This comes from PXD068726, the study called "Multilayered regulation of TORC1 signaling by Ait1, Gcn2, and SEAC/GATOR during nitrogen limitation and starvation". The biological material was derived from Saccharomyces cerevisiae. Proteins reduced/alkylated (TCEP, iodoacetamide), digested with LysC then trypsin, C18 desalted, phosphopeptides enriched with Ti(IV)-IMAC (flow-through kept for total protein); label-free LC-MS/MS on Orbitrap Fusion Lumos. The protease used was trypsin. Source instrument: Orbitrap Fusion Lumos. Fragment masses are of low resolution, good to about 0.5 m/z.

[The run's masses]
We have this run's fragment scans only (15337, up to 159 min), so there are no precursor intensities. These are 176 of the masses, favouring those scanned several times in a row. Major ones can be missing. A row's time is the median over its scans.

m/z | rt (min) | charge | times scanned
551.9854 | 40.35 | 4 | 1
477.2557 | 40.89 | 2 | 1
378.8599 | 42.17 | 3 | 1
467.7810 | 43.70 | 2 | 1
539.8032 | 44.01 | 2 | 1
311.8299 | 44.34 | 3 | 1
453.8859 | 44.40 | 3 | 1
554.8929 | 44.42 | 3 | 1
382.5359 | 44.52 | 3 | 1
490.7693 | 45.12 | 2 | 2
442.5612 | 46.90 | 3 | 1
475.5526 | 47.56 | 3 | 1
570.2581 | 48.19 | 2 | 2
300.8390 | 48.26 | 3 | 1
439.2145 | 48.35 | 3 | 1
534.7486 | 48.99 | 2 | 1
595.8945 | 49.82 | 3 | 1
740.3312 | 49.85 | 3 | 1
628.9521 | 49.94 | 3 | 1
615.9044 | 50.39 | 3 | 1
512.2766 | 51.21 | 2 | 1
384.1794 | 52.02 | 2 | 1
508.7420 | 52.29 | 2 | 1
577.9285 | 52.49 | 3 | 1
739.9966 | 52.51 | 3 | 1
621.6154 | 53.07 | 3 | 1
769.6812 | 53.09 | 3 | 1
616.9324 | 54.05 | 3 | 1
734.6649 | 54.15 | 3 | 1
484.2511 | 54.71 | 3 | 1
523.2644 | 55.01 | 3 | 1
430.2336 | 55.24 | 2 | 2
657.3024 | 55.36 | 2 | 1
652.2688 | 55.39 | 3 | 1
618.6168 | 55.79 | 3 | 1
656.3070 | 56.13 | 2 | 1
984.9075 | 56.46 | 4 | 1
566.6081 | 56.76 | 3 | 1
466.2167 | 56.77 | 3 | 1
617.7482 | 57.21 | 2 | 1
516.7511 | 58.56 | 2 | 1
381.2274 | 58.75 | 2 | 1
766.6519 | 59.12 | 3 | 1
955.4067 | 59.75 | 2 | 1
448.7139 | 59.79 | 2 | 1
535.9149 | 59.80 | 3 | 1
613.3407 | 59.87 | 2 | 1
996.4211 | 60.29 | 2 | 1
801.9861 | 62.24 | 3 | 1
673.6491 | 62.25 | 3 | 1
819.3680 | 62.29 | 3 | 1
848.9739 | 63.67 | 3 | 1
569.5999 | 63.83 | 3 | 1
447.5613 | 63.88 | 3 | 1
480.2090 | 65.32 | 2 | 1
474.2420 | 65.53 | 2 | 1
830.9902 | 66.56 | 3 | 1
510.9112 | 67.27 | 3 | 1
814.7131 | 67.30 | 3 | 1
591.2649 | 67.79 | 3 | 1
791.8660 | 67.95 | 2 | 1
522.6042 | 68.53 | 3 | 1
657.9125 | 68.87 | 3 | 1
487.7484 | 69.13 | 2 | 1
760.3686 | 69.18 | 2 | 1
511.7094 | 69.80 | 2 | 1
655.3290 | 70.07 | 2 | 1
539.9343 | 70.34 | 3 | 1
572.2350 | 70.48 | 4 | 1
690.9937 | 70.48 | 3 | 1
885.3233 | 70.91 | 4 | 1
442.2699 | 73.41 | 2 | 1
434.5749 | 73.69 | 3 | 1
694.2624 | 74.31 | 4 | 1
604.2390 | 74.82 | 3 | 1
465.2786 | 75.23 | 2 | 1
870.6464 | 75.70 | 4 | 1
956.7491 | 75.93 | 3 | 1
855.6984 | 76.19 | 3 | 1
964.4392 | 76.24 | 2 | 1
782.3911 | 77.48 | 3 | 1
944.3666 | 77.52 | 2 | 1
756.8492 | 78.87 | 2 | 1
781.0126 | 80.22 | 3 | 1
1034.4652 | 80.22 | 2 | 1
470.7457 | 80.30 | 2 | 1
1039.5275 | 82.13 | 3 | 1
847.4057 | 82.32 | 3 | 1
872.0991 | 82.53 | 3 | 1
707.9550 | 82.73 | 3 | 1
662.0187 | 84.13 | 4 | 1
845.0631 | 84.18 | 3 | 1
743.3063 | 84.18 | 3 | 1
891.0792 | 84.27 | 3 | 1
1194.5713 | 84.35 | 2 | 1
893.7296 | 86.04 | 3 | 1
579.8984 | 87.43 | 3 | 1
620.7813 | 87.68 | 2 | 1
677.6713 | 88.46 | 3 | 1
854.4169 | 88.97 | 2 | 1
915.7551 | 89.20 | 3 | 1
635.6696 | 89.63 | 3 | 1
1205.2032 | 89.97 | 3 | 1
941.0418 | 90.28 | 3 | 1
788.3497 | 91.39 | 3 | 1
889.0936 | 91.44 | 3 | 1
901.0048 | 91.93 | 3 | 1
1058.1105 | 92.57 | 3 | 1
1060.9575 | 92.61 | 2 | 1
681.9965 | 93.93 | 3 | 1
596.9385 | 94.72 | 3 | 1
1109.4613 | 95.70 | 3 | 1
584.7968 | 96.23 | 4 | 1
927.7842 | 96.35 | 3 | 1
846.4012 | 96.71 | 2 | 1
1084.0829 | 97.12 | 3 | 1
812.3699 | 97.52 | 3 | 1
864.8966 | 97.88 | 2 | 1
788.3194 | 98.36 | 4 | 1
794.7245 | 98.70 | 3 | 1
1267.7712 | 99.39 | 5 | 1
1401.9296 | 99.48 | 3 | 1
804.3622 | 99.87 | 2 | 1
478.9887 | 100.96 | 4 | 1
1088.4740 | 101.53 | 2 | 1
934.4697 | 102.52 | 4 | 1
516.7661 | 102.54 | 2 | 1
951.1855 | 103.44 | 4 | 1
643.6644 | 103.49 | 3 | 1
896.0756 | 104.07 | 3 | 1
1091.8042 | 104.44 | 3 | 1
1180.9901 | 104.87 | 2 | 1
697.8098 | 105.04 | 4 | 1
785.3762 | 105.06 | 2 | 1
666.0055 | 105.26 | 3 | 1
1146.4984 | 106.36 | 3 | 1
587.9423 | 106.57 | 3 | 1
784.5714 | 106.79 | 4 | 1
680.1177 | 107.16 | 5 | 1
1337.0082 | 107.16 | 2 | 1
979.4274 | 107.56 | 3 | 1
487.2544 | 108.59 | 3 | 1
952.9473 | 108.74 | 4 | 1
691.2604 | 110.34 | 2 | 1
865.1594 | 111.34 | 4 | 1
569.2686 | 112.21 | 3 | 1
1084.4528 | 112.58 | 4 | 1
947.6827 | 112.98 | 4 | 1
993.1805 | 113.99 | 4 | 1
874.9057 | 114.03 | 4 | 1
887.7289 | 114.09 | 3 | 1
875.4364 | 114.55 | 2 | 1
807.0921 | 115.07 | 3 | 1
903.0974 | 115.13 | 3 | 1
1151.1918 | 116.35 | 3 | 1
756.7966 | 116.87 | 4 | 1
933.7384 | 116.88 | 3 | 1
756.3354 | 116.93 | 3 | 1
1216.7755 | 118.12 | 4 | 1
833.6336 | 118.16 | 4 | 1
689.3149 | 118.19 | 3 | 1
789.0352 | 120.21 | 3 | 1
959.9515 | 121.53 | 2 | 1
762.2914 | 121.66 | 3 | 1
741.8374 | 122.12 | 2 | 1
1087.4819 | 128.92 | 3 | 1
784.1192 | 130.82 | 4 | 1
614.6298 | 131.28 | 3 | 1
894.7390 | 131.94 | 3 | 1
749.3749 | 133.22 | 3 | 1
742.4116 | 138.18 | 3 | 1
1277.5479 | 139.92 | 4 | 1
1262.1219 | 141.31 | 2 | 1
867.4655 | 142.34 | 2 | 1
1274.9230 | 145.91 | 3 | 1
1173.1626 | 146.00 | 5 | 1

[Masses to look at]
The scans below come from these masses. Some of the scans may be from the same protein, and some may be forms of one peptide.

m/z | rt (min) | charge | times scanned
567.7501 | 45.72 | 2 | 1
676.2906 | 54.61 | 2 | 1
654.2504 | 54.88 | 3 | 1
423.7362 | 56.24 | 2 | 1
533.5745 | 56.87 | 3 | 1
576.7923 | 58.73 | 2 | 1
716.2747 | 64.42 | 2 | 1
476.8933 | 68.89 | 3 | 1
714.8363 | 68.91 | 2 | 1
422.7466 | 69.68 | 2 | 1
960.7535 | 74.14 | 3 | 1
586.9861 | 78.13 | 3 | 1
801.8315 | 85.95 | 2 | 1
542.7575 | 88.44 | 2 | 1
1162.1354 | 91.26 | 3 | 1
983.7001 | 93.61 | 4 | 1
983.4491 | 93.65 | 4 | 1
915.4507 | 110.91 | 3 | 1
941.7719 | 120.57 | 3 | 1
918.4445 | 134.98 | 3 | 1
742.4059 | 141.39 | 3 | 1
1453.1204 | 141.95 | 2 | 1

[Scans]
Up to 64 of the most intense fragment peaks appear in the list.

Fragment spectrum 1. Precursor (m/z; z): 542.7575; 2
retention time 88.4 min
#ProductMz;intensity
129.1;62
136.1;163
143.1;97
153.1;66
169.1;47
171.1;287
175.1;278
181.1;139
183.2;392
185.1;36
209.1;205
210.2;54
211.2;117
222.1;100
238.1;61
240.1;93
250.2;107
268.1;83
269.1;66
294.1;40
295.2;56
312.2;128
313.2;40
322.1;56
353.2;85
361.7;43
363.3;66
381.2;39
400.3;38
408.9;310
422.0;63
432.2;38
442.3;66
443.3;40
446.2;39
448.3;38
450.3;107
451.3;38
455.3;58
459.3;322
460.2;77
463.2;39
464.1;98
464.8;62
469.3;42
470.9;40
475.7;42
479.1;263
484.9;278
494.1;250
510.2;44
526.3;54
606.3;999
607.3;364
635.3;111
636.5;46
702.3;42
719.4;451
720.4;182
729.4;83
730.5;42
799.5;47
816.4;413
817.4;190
Labelled peaks: 175.1 [y1] | 312.2 [y2] | 459.3 [y3] | 606.3 [y4] | 719.4 [y5] | 816.4 [y6] | 408.9 [y6^2] | 269.1 [b2] | 479.1 [b4] | 294.1 [y2-18] | 295.2 [y2-17] | 442.3 [y3-17] | 702.3 [y5-17] | 799.5 [y6-17] | 450.3 [y7-98^2] | 171.1 [b2-98] | 268.1 [b3-98] | 381.2 [b4-98] | 494.1 [precursor-98^2] | 460.2 [y3+i] | 607.3 [y4+i] | 720.4 [y5+i] | 817.4 [y6+i]
Best match: ST[Phospho]PIFFHR
Confidence: strong, 85%
Could also be: S[Phospho]TPIFFHR [very weak, 10%]
These differ only in where the modification sits.

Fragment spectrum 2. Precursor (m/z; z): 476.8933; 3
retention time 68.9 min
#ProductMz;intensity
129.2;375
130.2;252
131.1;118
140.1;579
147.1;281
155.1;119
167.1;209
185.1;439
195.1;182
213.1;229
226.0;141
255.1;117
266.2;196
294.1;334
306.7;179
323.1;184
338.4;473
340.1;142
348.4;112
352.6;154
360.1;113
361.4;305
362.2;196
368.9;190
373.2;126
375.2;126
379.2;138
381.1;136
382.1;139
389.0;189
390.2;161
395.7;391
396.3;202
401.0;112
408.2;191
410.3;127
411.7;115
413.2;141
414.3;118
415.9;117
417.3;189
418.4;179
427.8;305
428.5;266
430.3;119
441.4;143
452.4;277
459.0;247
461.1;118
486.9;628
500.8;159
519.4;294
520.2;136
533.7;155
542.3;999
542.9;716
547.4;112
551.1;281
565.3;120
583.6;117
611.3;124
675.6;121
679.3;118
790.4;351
Labelled peaks: 147.1 [y1] | 294.1 [y2] | 338.4 [y5^2] | 790.4 [y6] | 395.7 [y6^2] | 452.4 [y7^2] | 129.2 [y1-18] | 486.9 [y8-98^2] | 213.1 [b2-18] | 519.4 [y4 or b9-98^2]
Best match: ETQS[Phospho]LDRPQFK
Confidence: strong, 90%
Could also be: ET[Phospho]QSLDRPQFK [very weak, 10%]
These differ only in where the modification sits.

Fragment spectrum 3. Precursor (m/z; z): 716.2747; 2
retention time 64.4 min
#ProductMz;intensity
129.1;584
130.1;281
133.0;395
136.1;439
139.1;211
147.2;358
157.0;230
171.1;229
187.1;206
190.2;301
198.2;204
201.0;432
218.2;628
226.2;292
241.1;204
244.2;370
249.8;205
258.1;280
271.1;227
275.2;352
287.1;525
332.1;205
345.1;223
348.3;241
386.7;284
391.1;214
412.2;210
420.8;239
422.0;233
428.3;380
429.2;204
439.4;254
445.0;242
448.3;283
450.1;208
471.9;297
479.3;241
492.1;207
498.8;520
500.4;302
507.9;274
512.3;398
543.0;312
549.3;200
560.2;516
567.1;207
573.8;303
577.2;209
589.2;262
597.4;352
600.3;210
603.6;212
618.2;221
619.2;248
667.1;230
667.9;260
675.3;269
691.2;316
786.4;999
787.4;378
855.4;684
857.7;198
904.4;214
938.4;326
Labelled peaks: 147.2 [y1] | 275.2 [y2] | 560.2 [y5] | 786.4 [y7] | 218.2 [b2] | 479.3 [b4] | 129.1 [y1-18] | 258.1 [y2-17] | 855.4 [y8-98] | 190.2 [a2] | 618.2 [a5] | 428.3 [y8-98^2 or y4-17] | 787.4 [y7+i]
Best match: GC[Carbamidomethyl]C[Carbamidomethyl]TS[Phospho]PEDGLQK
Confidence: strong, 95%

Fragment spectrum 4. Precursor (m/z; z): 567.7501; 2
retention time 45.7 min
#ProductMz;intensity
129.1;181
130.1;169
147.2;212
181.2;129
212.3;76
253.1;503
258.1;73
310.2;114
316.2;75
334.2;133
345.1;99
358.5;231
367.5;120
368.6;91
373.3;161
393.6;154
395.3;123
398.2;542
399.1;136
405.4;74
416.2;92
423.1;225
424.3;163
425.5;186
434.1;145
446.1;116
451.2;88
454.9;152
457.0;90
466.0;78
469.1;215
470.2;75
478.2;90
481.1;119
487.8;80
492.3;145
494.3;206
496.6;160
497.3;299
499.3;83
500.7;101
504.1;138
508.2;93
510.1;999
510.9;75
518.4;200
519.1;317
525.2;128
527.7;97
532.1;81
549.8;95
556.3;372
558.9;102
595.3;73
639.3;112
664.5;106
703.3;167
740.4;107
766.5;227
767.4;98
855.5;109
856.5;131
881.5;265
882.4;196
Labelled peaks: 147.2 [y1] | 373.3 [y3] | 882.4 [y8] | 499.3 [y9^2] | 253.1 [b2] | 310.2 [b3] | 423.1 [b4] | 494.3 [b5] | 595.3 [b6] | 129.1 [y1-18] | 258.1 [y2-18] | 395.3 [a4] | 519.1 [precursor-98^2] | 558.9 [precursor-18^2]
Best match: HDGIATS[Phospho]PEK
Confidence: strong, 95%

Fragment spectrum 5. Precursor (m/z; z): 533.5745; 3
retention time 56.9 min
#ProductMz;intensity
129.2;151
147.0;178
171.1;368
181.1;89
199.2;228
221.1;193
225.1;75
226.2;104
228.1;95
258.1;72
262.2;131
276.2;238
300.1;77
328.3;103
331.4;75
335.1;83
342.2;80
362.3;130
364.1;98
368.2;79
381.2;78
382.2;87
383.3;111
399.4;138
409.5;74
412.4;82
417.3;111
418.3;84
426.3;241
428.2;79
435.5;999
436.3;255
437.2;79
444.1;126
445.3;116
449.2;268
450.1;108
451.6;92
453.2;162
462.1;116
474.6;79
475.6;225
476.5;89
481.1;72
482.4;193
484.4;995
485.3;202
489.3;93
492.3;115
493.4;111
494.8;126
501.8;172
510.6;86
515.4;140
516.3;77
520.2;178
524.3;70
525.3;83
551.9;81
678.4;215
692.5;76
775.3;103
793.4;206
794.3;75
Labelled peaks: 147.0 [y1] | 362.3 [y3] | 449.2 [y4] | 225.1 [y4^2] | 520.2 [y5] | 678.4 [y7] | 793.4 [y8] | 199.2 [b2] | 129.2 [y1-18] | 258.1 [y2-17] | 181.1 [b2-18] | 381.2 [b4-18] | 412.4 [b8-98^2] | 171.1 [a2] | 450.1 [y4+i] | 794.3 [y8+i]
Best match: VVEAT[Phospho]PEDGTASSQK
Confidence: very strong, 99%

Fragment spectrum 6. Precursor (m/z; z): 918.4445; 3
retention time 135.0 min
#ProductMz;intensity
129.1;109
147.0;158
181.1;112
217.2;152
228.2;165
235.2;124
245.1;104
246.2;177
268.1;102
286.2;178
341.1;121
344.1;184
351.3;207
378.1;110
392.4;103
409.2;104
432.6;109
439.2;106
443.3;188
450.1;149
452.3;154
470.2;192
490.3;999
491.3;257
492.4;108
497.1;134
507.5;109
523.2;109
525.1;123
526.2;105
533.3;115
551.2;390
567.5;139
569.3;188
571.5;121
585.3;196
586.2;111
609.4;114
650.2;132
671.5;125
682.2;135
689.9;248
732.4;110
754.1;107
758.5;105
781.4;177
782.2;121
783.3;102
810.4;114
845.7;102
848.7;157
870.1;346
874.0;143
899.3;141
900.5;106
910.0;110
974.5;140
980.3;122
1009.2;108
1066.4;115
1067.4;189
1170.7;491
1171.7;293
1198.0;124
Labelled peaks: 147.0 [y1] | 246.2 [y2] | 490.3 [y4] | 732.4 [y6] | 569.3 [y9^2] | 228.2 [b2] | 682.2 [b6] | 781.4 [b7] | 671.5 [b13^2] | 870.1 [y16-18^2] | 378.1 [b3-17] | 235.2 [b5-98^2] | 899.3 [b9-98] | 980.3 [b9-17] | 1066.4 [b10-18] | 129.1 [a1 or y1-18] | 491.3 [y4+i]
Best match: RAS[Phospho]ATDVTDSLGSTSSEYIEIPFVK
Confidence: moderate, 65%
Could also be: RASAT[Phospho]DVTDSLGSTSSEYIEIPFVK [very weak, 30%]
These differ only in where the modification sits.

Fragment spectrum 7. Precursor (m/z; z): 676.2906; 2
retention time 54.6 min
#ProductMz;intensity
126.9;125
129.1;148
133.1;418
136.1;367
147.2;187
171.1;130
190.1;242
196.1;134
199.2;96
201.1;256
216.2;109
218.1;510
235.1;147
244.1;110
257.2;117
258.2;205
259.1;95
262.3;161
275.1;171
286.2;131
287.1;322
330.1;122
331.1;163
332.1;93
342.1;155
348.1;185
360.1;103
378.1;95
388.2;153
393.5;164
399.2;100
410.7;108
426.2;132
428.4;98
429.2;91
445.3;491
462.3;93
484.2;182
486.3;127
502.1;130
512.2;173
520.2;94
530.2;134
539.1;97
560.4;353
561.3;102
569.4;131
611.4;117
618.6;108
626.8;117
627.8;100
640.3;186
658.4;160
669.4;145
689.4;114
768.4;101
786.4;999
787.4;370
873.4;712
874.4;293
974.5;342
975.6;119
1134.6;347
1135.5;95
Compared with scan 3, the neutral mass is about 79.97 Da lighter. Shared peaks include that scan's b2, y1, y2, y5 and y7.
Labelled peaks: 147.2 [y1] | 275.1 [y2] | 388.2 [y3] | 445.3 [y4] | 560.4 [y5] | 689.4 [y6] | 786.4 [y7] | 873.4 [y8] | 974.5 [y9] | 1134.6 [y10] | 218.1 [b2] | 378.1 [b3] | 129.1 [y1-18] | 257.2 [y2-18] | 258.2 [y2-17] | 768.4 [y7-18] | 360.1 [b3-18] | 190.1 [a2] | 561.3 [y5+i] | 787.4 [y7+i] | 874.4 [y8+i] | 975.6 [y9+i] | 1135.5 [y10+i]
Best match: GC[Carbamidomethyl]C[Carbamidomethyl]TSPEDGLQK
Confidence: very strong, 99%

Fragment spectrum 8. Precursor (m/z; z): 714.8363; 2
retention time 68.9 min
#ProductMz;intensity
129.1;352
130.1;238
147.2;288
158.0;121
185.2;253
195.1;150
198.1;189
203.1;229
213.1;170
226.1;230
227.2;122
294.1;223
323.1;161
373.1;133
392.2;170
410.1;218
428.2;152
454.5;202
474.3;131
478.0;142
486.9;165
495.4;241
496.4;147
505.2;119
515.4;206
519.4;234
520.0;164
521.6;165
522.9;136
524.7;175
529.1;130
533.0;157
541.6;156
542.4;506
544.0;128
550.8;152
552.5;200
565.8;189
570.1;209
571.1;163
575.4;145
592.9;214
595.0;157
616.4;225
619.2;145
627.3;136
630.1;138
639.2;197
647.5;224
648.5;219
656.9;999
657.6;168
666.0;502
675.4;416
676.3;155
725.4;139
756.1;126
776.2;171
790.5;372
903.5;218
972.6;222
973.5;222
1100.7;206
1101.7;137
The same neutral mass as scan 2, at another charge and at about the same time. The peaks in common include that scan's y1, y2 and y6.
Labelled peaks: 147.2 [y1] | 294.1 [y2] | 519.4 [y4] | 675.4 [y5] | 790.5 [y6] | 903.5 [y7] | 129.1 [y1-18] | 972.6 [y8-98] | 1100.7 [y9-98] | 213.1 [b2-18] | 428.2 [b4-98] | 203.1 [a2] | 666.0 [precursor-98^2] | 676.3 [y5+i] | 1101.7 [y9-98+i]
Best match: ETQS[Phospho]LDRPQFK
Confidence: strong, 90%
Could also be: ET[Phospho]QSLDRPQFK [very weak, 10%]
These differ only in where the modification sits.

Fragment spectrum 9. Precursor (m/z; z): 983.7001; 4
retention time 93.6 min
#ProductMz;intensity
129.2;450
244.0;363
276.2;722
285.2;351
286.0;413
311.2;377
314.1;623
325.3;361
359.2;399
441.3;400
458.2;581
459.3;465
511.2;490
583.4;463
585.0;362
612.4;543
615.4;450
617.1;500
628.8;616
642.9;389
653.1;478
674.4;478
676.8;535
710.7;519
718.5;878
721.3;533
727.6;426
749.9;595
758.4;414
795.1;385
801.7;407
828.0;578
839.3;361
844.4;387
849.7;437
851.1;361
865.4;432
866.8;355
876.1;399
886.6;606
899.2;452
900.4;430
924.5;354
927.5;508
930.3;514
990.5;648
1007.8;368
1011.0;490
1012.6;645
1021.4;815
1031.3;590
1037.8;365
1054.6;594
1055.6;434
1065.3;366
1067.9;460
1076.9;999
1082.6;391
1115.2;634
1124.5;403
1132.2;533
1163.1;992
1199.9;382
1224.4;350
Labelled peaks: 674.4 [y6] | 924.5 [y8] | 1021.4 [y9] | 1067.9 [y19^2] | 244.0 [b2] | 359.2 [b3] | 458.2 [b4] | 721.3 [b13^2] | 1199.9 [b22^2]
Best match: DKDVPM[Oxidation]VDSHEATEEPPTTSTNT[Phospho]PSFPHLAQEQAK selected as M+1
Confidence: very weak, 25%
Could also be: DKDVPM[Oxidation]VDS[Phospho]HEATEEPPTTSTNTPSFPHLAQEQAK selected as M+1 [very weak, 15%]; DKDVPM[Oxidation]VDSHEATEEPPTTS[Phospho]TNTPSFPHLAQEQAK selected as M+1 [very weak, 15%]; DKDVPM[Oxidation]VDSHEATEEPPTT[Phospho]STNTPSFPHLAQEQAK selected as M+1 [very weak, 10%]; anything else [very weak, 35%]
These differ only in where the modification sits.

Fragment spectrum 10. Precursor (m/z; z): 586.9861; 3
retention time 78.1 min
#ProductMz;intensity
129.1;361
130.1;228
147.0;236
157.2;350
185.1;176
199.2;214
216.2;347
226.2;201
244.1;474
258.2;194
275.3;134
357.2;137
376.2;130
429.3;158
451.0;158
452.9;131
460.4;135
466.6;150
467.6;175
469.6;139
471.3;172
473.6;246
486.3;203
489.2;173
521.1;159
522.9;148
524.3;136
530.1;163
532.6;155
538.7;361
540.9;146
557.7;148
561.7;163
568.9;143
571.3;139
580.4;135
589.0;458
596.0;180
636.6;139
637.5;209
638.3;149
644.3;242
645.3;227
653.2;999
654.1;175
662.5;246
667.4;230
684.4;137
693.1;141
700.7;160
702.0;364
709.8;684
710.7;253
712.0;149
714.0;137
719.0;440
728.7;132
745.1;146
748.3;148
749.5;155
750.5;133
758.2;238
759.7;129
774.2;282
Labelled peaks: 147.0 [y1] | 275.3 [y2] | 471.3 [y4] | 524.3 [y8^2] | 637.5 [y10^2] | 702.0 [y11^2] | 244.1 [b2] | 486.3 [b4] | 538.7 [b13^3] | 129.1 [y1-18] | 653.2 [y11-98^2] | 709.8 [y12-98^2] | 596.0 [b10-98^2] | 216.2 [a2]
Best match: NEIELLRPRS[Phospho]PVQK
Confidence: very strong, 99%

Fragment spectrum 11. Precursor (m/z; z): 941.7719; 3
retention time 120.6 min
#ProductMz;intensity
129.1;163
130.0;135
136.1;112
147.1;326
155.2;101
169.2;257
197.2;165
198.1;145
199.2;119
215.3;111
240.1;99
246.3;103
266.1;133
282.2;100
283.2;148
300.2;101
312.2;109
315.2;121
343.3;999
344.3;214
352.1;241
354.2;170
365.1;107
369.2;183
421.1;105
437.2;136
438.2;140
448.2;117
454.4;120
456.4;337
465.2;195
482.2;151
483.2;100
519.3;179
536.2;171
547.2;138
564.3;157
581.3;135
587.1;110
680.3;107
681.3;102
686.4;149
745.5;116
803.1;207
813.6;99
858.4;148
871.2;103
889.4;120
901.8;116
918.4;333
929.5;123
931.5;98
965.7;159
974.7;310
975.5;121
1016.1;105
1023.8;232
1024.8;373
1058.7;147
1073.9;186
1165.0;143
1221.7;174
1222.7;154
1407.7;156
Labelled peaks: 147.1 [y1] | 246.3 [y2] | 343.3 [y3] | 456.4 [y4] | 686.4 [y6] | 929.5 [y8] | 1058.7 [y9] | 1221.7 [y10] | 1407.7 [y12] | 300.2 [b3] | 129.1 [y1-18] | 803.1 [y14-98^2] | 918.4 [y16-98^2] | 974.7 [y17-98^2] | 283.2 [b3-17] | 369.2 [b4-98] | 482.2 [b5-98] | 581.3 [b6-98] | 136.1 [imm Y] | 1222.7 [y10+i]
Best match: GNQS[Phospho]LVVLTES[Phospho]KGEYENETELPVK
Confidence: moderate, 75%
Could also be: GNQSLVVLT[Phospho]ES[Phospho]KGEYENETELPVK [very weak, 10%]; GNQS[Phospho]LVVLT[Phospho]ESKGEYENETELPVK [very weak, 10%]
These differ only in where the modification sits.

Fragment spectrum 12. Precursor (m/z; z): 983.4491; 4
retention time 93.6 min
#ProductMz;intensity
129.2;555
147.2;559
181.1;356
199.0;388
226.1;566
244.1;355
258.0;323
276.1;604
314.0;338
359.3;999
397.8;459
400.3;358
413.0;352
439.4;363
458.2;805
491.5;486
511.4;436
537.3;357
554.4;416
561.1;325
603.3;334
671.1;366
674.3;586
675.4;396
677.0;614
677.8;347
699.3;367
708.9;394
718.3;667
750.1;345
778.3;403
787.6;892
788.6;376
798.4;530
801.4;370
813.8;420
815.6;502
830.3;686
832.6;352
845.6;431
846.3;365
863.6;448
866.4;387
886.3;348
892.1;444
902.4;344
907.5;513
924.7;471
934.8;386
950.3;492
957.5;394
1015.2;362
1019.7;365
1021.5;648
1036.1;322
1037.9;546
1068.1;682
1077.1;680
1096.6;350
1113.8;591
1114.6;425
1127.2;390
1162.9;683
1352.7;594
Labelled peaks: 147.2 [y1] | 603.3 [y5] | 674.3 [y6] | 787.6 [y7] | 924.7 [y8] | 1021.5 [y9] | 1352.7 [y12] | 1019.7 [y18^2] | 1068.1 [y19^2] | 244.1 [b2] | 359.3 [b3] | 458.2 [b4] | 801.4 [b7] | 671.1 [b12^2] | 129.2 [y1-18] | 788.6 [y7+i]
Best match: DKDVPM[Oxidation]VDSHEATEEPPTTSTNT[Phospho]PSFPHLAQEQAK
Confidence: weak, 50%
Could also be: DKDVPM[Oxidation]VDSHEATEEPPTTS[Phospho]TNTPSFPHLAQEQAK [very weak, 15%]; DKDVPM[Oxidation]VDS[Phospho]HEATEEPPTTSTNTPSFPHLAQEQAK [very weak, 10%]; DKDVPM[Oxidation]VDSHEATEEPPTT[Phospho]STNTPSFPHLAQEQAK [very weak, 5%]; anything else [very weak, 20%]
These differ only in where the modification sits.

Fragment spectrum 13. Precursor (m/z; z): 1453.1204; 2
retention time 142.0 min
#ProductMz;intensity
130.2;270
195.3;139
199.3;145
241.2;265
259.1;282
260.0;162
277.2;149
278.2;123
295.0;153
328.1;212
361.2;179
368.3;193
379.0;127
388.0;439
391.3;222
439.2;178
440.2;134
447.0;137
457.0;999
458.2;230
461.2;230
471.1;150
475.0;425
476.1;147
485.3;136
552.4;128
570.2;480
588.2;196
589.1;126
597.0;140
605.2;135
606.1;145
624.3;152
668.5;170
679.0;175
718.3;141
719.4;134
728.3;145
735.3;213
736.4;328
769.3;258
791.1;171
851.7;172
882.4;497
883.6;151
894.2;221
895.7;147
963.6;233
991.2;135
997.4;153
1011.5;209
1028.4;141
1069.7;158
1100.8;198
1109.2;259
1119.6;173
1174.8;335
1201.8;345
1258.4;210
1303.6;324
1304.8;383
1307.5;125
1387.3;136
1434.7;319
Labelled peaks: 391.3 [y3] | 769.3 [y6] | 882.4 [y7] | 1011.5 [y8] | 1174.8 [y9] | 1303.6 [y10] | 1434.7 [y11] | 130.2 [b1] | 259.1 [b2] | 388.0 [b3] | 475.0 [b4] | 588.2 [b5] | 735.3 [b6] | 736.4 [b12^2] | 241.2 [b2-18] | 457.0 [b4-18] | 570.2 [b5-18] | 963.6 [b16-98^2] | 458.2 [b4-18+i] | 476.1 [b4+i]
Best match: [Acetyl]-SEESLFESS[Phospho]PQKMEYEITNYSER
Confidence: moderate, 70%
Could also be: [Acetyl]-SEESLFES[Phospho]SPQKMEYEITNYSER [very weak, 30%]
These differ only in where the modification sits.

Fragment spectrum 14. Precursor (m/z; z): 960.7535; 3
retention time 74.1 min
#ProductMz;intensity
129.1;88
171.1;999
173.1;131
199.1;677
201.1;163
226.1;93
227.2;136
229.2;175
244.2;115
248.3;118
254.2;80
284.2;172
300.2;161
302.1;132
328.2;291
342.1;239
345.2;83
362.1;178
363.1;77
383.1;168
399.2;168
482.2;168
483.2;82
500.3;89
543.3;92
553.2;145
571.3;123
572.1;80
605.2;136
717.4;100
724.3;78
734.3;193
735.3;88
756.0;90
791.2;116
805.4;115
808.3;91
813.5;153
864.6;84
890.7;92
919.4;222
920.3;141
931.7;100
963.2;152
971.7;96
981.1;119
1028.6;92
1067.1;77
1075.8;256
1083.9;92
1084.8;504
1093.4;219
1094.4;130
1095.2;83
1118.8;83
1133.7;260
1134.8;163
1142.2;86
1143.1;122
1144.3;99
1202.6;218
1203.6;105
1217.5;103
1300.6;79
Labelled peaks: 248.3 [y2] | 362.1 [y3] | 605.2 [y5] | 734.3 [y6] | 805.4 [y7] | 919.4 [y8] | 1300.6 [y11] | 199.1 [b2] | 328.2 [b3] | 399.2 [b4] | 500.3 [b5] | 129.1 [y1-18] | 1202.6 [y11-98] | 482.2 [b5-18] | 171.1 [a2] | 300.2 [a3] | 813.5 [y14-98^2 or a8] | 735.3 [y6+i] | 920.3 [y8+i] | 1203.6 [y11-98+i]
Best match: VVEATPEDGTASS[Phospho]QKS[Phospho]TINAENENTK
Confidence: weak, 50%
Could also be: VVEATPEDGTASS[Phospho]QKST[Phospho]INAENENTK [very weak, 15%]; VVEATPEDGTAS[Phospho]SQKS[Phospho]TINAENENTK [very weak, 15%]; VVEATPEDGT[Phospho]ASSQKS[Phospho]TINAENENTK [very weak, 10%]
These differ only in where the modification sits.

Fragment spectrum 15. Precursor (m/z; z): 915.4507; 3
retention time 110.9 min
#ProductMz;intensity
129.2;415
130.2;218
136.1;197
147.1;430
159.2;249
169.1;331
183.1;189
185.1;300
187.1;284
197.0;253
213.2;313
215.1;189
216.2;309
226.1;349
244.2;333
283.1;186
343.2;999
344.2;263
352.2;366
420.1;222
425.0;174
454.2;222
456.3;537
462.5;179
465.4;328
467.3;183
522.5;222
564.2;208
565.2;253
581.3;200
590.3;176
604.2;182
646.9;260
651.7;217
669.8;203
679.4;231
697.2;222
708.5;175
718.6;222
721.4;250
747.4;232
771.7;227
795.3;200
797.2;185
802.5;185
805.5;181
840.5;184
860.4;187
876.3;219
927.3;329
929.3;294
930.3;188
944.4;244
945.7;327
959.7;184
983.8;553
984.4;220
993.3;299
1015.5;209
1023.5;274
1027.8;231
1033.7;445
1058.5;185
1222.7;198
Labelled peaks: 147.1 [y1] | 343.2 [y3] | 456.3 [y4] | 929.3 [y8] | 465.4 [y8^2] | 1058.5 [y9] | 876.3 [y15^2] | 927.3 [y16^2] | 983.8 [y17^2] | 1222.7 [y21^2] | 679.4 [b6] | 697.2 [b13^2] | 129.2 [y1-18] | 283.1 [b3-17] | 581.3 [b6-98] | 1023.5 [b10-98] | 136.1 [imm Y] | 930.3 [y8+i]
Best match: GNQS[Phospho]LVVLTESKGEYENETELPVK selected as M+1
Confidence: very strong, 98%

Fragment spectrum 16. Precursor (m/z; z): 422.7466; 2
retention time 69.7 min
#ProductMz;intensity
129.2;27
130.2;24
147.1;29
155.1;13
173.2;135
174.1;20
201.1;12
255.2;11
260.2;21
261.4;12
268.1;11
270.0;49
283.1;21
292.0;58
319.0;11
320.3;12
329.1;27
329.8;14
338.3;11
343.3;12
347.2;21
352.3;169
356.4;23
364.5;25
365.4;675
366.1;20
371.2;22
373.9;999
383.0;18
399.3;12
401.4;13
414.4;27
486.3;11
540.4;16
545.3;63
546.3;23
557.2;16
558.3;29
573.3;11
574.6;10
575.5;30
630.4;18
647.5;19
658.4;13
Labelled peaks: nothing assigned
Best match: not identified

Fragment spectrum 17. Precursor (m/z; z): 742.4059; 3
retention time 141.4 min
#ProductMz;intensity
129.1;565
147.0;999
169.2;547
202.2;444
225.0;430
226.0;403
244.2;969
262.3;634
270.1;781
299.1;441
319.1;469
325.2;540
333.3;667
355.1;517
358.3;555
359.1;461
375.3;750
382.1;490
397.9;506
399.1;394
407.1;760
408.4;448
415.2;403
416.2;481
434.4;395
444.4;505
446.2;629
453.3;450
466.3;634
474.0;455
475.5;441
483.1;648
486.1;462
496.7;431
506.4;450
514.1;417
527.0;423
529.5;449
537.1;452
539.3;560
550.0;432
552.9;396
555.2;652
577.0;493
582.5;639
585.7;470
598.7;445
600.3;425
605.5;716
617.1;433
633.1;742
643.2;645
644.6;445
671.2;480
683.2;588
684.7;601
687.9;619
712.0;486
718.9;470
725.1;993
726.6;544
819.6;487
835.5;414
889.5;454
Labelled peaks: 147.0 [y1] | 262.3 [y2] | 333.3 [y3] | 446.2 [y4] | 889.5 [y8] | 270.1 [b3] | 555.2 [b11^2] | 129.1 [a2 or y1-18]
Best match: GVINFIPGDPVQVTDQVLADK
Confidence: moderate, 75%
Could also be: anything else [very weak, 25%]

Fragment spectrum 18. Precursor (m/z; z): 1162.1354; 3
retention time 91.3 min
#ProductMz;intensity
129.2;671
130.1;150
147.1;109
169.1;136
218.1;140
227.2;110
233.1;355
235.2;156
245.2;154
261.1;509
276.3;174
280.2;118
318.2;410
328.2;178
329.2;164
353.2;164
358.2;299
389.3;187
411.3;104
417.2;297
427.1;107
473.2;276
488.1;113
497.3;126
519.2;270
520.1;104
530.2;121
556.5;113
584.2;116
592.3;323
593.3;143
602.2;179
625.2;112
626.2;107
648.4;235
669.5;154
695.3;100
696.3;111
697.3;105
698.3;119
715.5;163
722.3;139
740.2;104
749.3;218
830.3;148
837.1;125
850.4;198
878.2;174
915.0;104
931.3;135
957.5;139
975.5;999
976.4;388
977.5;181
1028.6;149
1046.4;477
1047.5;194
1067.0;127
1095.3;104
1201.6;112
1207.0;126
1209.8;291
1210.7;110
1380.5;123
Labelled peaks: 147.1 [y1] | 218.1 [y2] | 519.2 [y5] | 749.3 [y7] | 878.2 [y8] | 975.5 [y9] | 1046.4 [y10] | 358.2 [b4] | 473.2 [b5] | 602.2 [b6] | 830.3 [b8] | 129.2 [y1-18] | 584.2 [b6-18] | 698.3 [b7-17] | 648.4 [b17^3 or y6] | 520.1 [y5+i] | 976.4 [y9+i] | 1047.5 [y10+i]
Best match: GGKDDEIDEEDDS[Phospho]EEAKADFYAPETEGDEAK
Confidence: strong, 85%
Could also be: anything else [very weak, 15%]

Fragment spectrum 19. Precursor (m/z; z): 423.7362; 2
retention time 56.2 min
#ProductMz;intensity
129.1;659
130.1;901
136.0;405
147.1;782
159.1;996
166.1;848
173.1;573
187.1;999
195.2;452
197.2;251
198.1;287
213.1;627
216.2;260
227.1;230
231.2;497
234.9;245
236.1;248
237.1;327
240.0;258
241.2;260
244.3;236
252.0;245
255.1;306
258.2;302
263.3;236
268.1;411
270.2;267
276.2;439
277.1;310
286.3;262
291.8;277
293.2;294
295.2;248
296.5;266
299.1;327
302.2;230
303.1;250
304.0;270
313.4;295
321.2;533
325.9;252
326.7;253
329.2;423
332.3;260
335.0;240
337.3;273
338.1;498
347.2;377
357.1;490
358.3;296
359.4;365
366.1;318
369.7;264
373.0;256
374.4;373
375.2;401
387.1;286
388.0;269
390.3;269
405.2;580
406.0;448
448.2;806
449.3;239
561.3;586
Labelled peaks: 147.1 [y1] | 276.2 [y2] | 347.2 [y3] | 448.2 [y4] | 561.3 [y5] | 187.1 [b2] | 286.3 [b3] | 129.1 [y1-18] | 159.1 [a2] | 258.2 [a3] | 449.3 [y4+i]
Best match: DAVLTAEK
Confidence: strong, 95%

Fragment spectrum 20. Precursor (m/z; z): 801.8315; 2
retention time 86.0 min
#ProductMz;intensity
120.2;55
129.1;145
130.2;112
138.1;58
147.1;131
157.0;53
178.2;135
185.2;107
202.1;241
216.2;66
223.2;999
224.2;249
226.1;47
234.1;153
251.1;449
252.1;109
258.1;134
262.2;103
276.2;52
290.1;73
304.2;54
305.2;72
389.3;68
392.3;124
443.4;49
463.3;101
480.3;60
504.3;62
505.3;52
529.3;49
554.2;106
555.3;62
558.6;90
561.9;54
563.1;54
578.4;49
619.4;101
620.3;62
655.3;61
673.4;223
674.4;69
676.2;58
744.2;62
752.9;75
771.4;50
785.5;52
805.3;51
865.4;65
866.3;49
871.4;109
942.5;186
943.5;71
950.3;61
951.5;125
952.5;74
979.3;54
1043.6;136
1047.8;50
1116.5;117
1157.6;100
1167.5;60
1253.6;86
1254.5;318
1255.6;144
Labelled peaks: 147.1 [y1] | 276.2 [y2] | 389.3 [y3] | 504.3 [y4] | 619.4 [y5] | 676.2 [y11^2] | 251.1 [b2] | 554.2 [b5] | 129.1 [y1-18] | 258.1 [y2-18] | 950.3 [y8-98] | 1253.6 [y11-98] | 234.1 [b2-17] | 443.4 [b8-98^2] | 223.2 [a2] | 673.4 [a6] | 120.2 [imm F]
Best match: HISTDFS[Phospho]DDDLEK selected as M+1
Confidence: moderate, 80%
Could also be: HIS[Phospho]TDFSDDDLEK selected as M+1 [very weak, 10%]; HIST[Phospho]DFSDDDLEK selected as M+1 [very weak, 5%]
These differ only in where the modification sits.

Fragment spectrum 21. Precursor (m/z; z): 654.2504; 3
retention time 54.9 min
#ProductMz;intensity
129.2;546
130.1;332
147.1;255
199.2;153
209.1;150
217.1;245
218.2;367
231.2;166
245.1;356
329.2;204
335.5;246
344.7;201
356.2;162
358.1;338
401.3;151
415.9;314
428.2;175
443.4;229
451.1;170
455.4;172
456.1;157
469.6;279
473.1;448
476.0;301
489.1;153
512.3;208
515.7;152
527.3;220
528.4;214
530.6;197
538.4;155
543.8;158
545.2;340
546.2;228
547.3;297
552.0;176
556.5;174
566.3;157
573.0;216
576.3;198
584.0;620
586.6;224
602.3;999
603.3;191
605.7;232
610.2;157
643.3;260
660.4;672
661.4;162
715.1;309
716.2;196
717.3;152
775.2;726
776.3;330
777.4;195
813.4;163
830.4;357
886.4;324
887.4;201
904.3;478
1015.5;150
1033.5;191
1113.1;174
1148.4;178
Against scan 18, this peptide measures about 1523.65 Da lighter. Recurring here: scan 18's b5, b8, y1 and y2.
Labelled peaks: 147.1 [y1] | 218.2 [y2] | 476.0 [y4] | 643.3 [y5] | 566.3 [y9^2] | 473.1 [b5] | 830.4 [b8] | 415.9 [b8^2] | 129.2 [y1-18] | 329.2 [y3-18] | 775.2 [y7-98] | 1033.5 [y9-98] | 1148.4 [y10-98] | 456.1 [b5-17] | 358.1 [b4 or b7^2] | 545.2 [b10^2 or y5-98] | 602.3 [b6 or b11^2] | 776.3 [y7-98+i]
Best match: GGKDDEIDEEDDS[Phospho]EEAK
Confidence: very strong, 99%

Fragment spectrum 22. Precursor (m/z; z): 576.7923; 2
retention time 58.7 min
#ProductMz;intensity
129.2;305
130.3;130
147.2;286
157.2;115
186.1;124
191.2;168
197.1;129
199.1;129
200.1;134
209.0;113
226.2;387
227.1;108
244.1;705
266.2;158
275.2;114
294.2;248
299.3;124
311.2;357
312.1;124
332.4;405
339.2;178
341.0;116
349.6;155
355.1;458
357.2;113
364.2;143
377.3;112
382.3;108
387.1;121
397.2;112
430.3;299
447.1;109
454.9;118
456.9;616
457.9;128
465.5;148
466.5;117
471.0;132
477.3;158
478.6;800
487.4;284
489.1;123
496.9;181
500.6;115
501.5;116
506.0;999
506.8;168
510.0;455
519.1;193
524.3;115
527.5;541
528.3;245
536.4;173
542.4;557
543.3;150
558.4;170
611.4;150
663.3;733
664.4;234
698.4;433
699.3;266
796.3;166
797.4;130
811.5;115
Labelled peaks: 147.2 [y1] | 275.2 [y2] | 332.4 [y3] | 542.4 [y5] | 796.3 [y7] | 244.1 [b2] | 357.2 [b3] | 129.2 [y1-18] | 698.4 [y7-98] | 811.5 [y8-98] | 226.2 [b2-18] | 339.2 [b3-18] | 611.4 [y6-98 or b5] | 527.5 [precursor-98^2] | 543.3 [y5+i]
Best match: ENISS[Phospho]PLGKK
Confidence: strong, 90%
Could also be: ENIS[Phospho]SPLGKK [very weak, 5%]
These differ only in where the modification sits.

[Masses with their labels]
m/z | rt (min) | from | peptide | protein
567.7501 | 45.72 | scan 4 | HDGIATS[Phospho]PEK | DCS2
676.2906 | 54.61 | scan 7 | GC[Carbamidomethyl]C[Carbamidomethyl]TSPEDGLQK | ACC1
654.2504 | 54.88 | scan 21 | GGKDDEIDEEDDS[Phospho]EEAK | DRS1
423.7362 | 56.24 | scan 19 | DAVLTAEK | DCS2
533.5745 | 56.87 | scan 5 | VVEAT[Phospho]PEDGTASSQK | SPN1
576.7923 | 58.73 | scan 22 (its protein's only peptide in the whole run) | ENISS[Phospho]PLGKK (site uncertain) | PSY4 (rests on one peptide)
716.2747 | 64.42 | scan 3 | GC[Carbamidomethyl]C[Carbamidomethyl]TS[Phospho]PEDGLQK | ACC1
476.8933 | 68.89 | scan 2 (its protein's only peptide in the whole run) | ETQS[Phospho]LDRPQFK (site uncertain) | FIN1 (rests on one peptide)
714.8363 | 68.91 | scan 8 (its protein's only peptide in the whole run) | ETQS[Phospho]LDRPQFK (site uncertain) | FIN1 (rests on one peptide)
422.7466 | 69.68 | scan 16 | no label | -
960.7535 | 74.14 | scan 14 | VVEATPEDGTASS[Phospho]QKS[Phospho]TINAENENTK (site uncertain) | SPN1
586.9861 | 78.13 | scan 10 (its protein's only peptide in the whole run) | NEIELLRPRS[Phospho]PVQK | KAR4 (rests on one peptide)
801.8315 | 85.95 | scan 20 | HISTDFS[Phospho]DDDLEK selected as M+1 (site uncertain) | SPN1
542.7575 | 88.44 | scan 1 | ST[Phospho]PIFFHR (site uncertain) | DCS2
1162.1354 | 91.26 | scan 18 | GGKDDEIDEEDDS[Phospho]EEAKADFYAPETEGDEAK | DRS1
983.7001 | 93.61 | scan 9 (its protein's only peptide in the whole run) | DKDVPM[Oxidation]VDSHEATEEPPTTSTNT[Phospho]PSFPHLAQEQAK selected as M+1 (only a guess) | RSC8, if the peptide is right (rests on one peptide)
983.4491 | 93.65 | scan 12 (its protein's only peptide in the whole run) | DKDVPM[Oxidation]VDSHEATEEPPTTSTNT[Phospho]PSFPHLAQEQAK (uncertain) | RSC8, if the peptide is right (rests on one peptide)
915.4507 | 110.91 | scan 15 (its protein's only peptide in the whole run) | GNQS[Phospho]LVVLTESKGEYENETELPVK selected as M+1 | ATR1 (rests on one peptide)
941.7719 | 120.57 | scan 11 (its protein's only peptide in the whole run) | GNQS[Phospho]LVVLTES[Phospho]KGEYENETELPVK (site uncertain) | ATR1 (rests on one peptide)
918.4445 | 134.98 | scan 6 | RAS[Phospho]ATDVTDSLGSTSSEYIEIPFVK (site uncertain) | CKI1
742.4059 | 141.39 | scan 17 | GVINFIPGDPVQVTDQVLADK (uncertain) | PUT2, if the peptide is right
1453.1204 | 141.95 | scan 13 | [Acetyl]-SEESLFESS[Phospho]PQKMEYEITNYSER (site uncertain) | ACC1

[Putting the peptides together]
- Scans 1, 4 and 19: 3 peptides of Inactive diphosphatase DCS2 (DCS2, Q12123). These scans cover residues 38-45, 63-70 and 335-344 of its 353 residues.
- Scans 3, 7 and 13: 2 peptides of Acetyl-CoA carboxylase (ACC1, Q00955). These scans cover residues 2-24 and 230-241 of its 2233 residues.
- Scans 5, 14 and 20: 3 peptides of Transcription factor SPN1 (SPN1, Q06505). These scans cover residues 11-36 and 83-95 of its 410 residues.
- Scans 18 and 21: 2 peptides of ATP-dependent RNA helicase DRS1 (DRS1, P32892). These scans cover residues 196-226 of its 752 residues.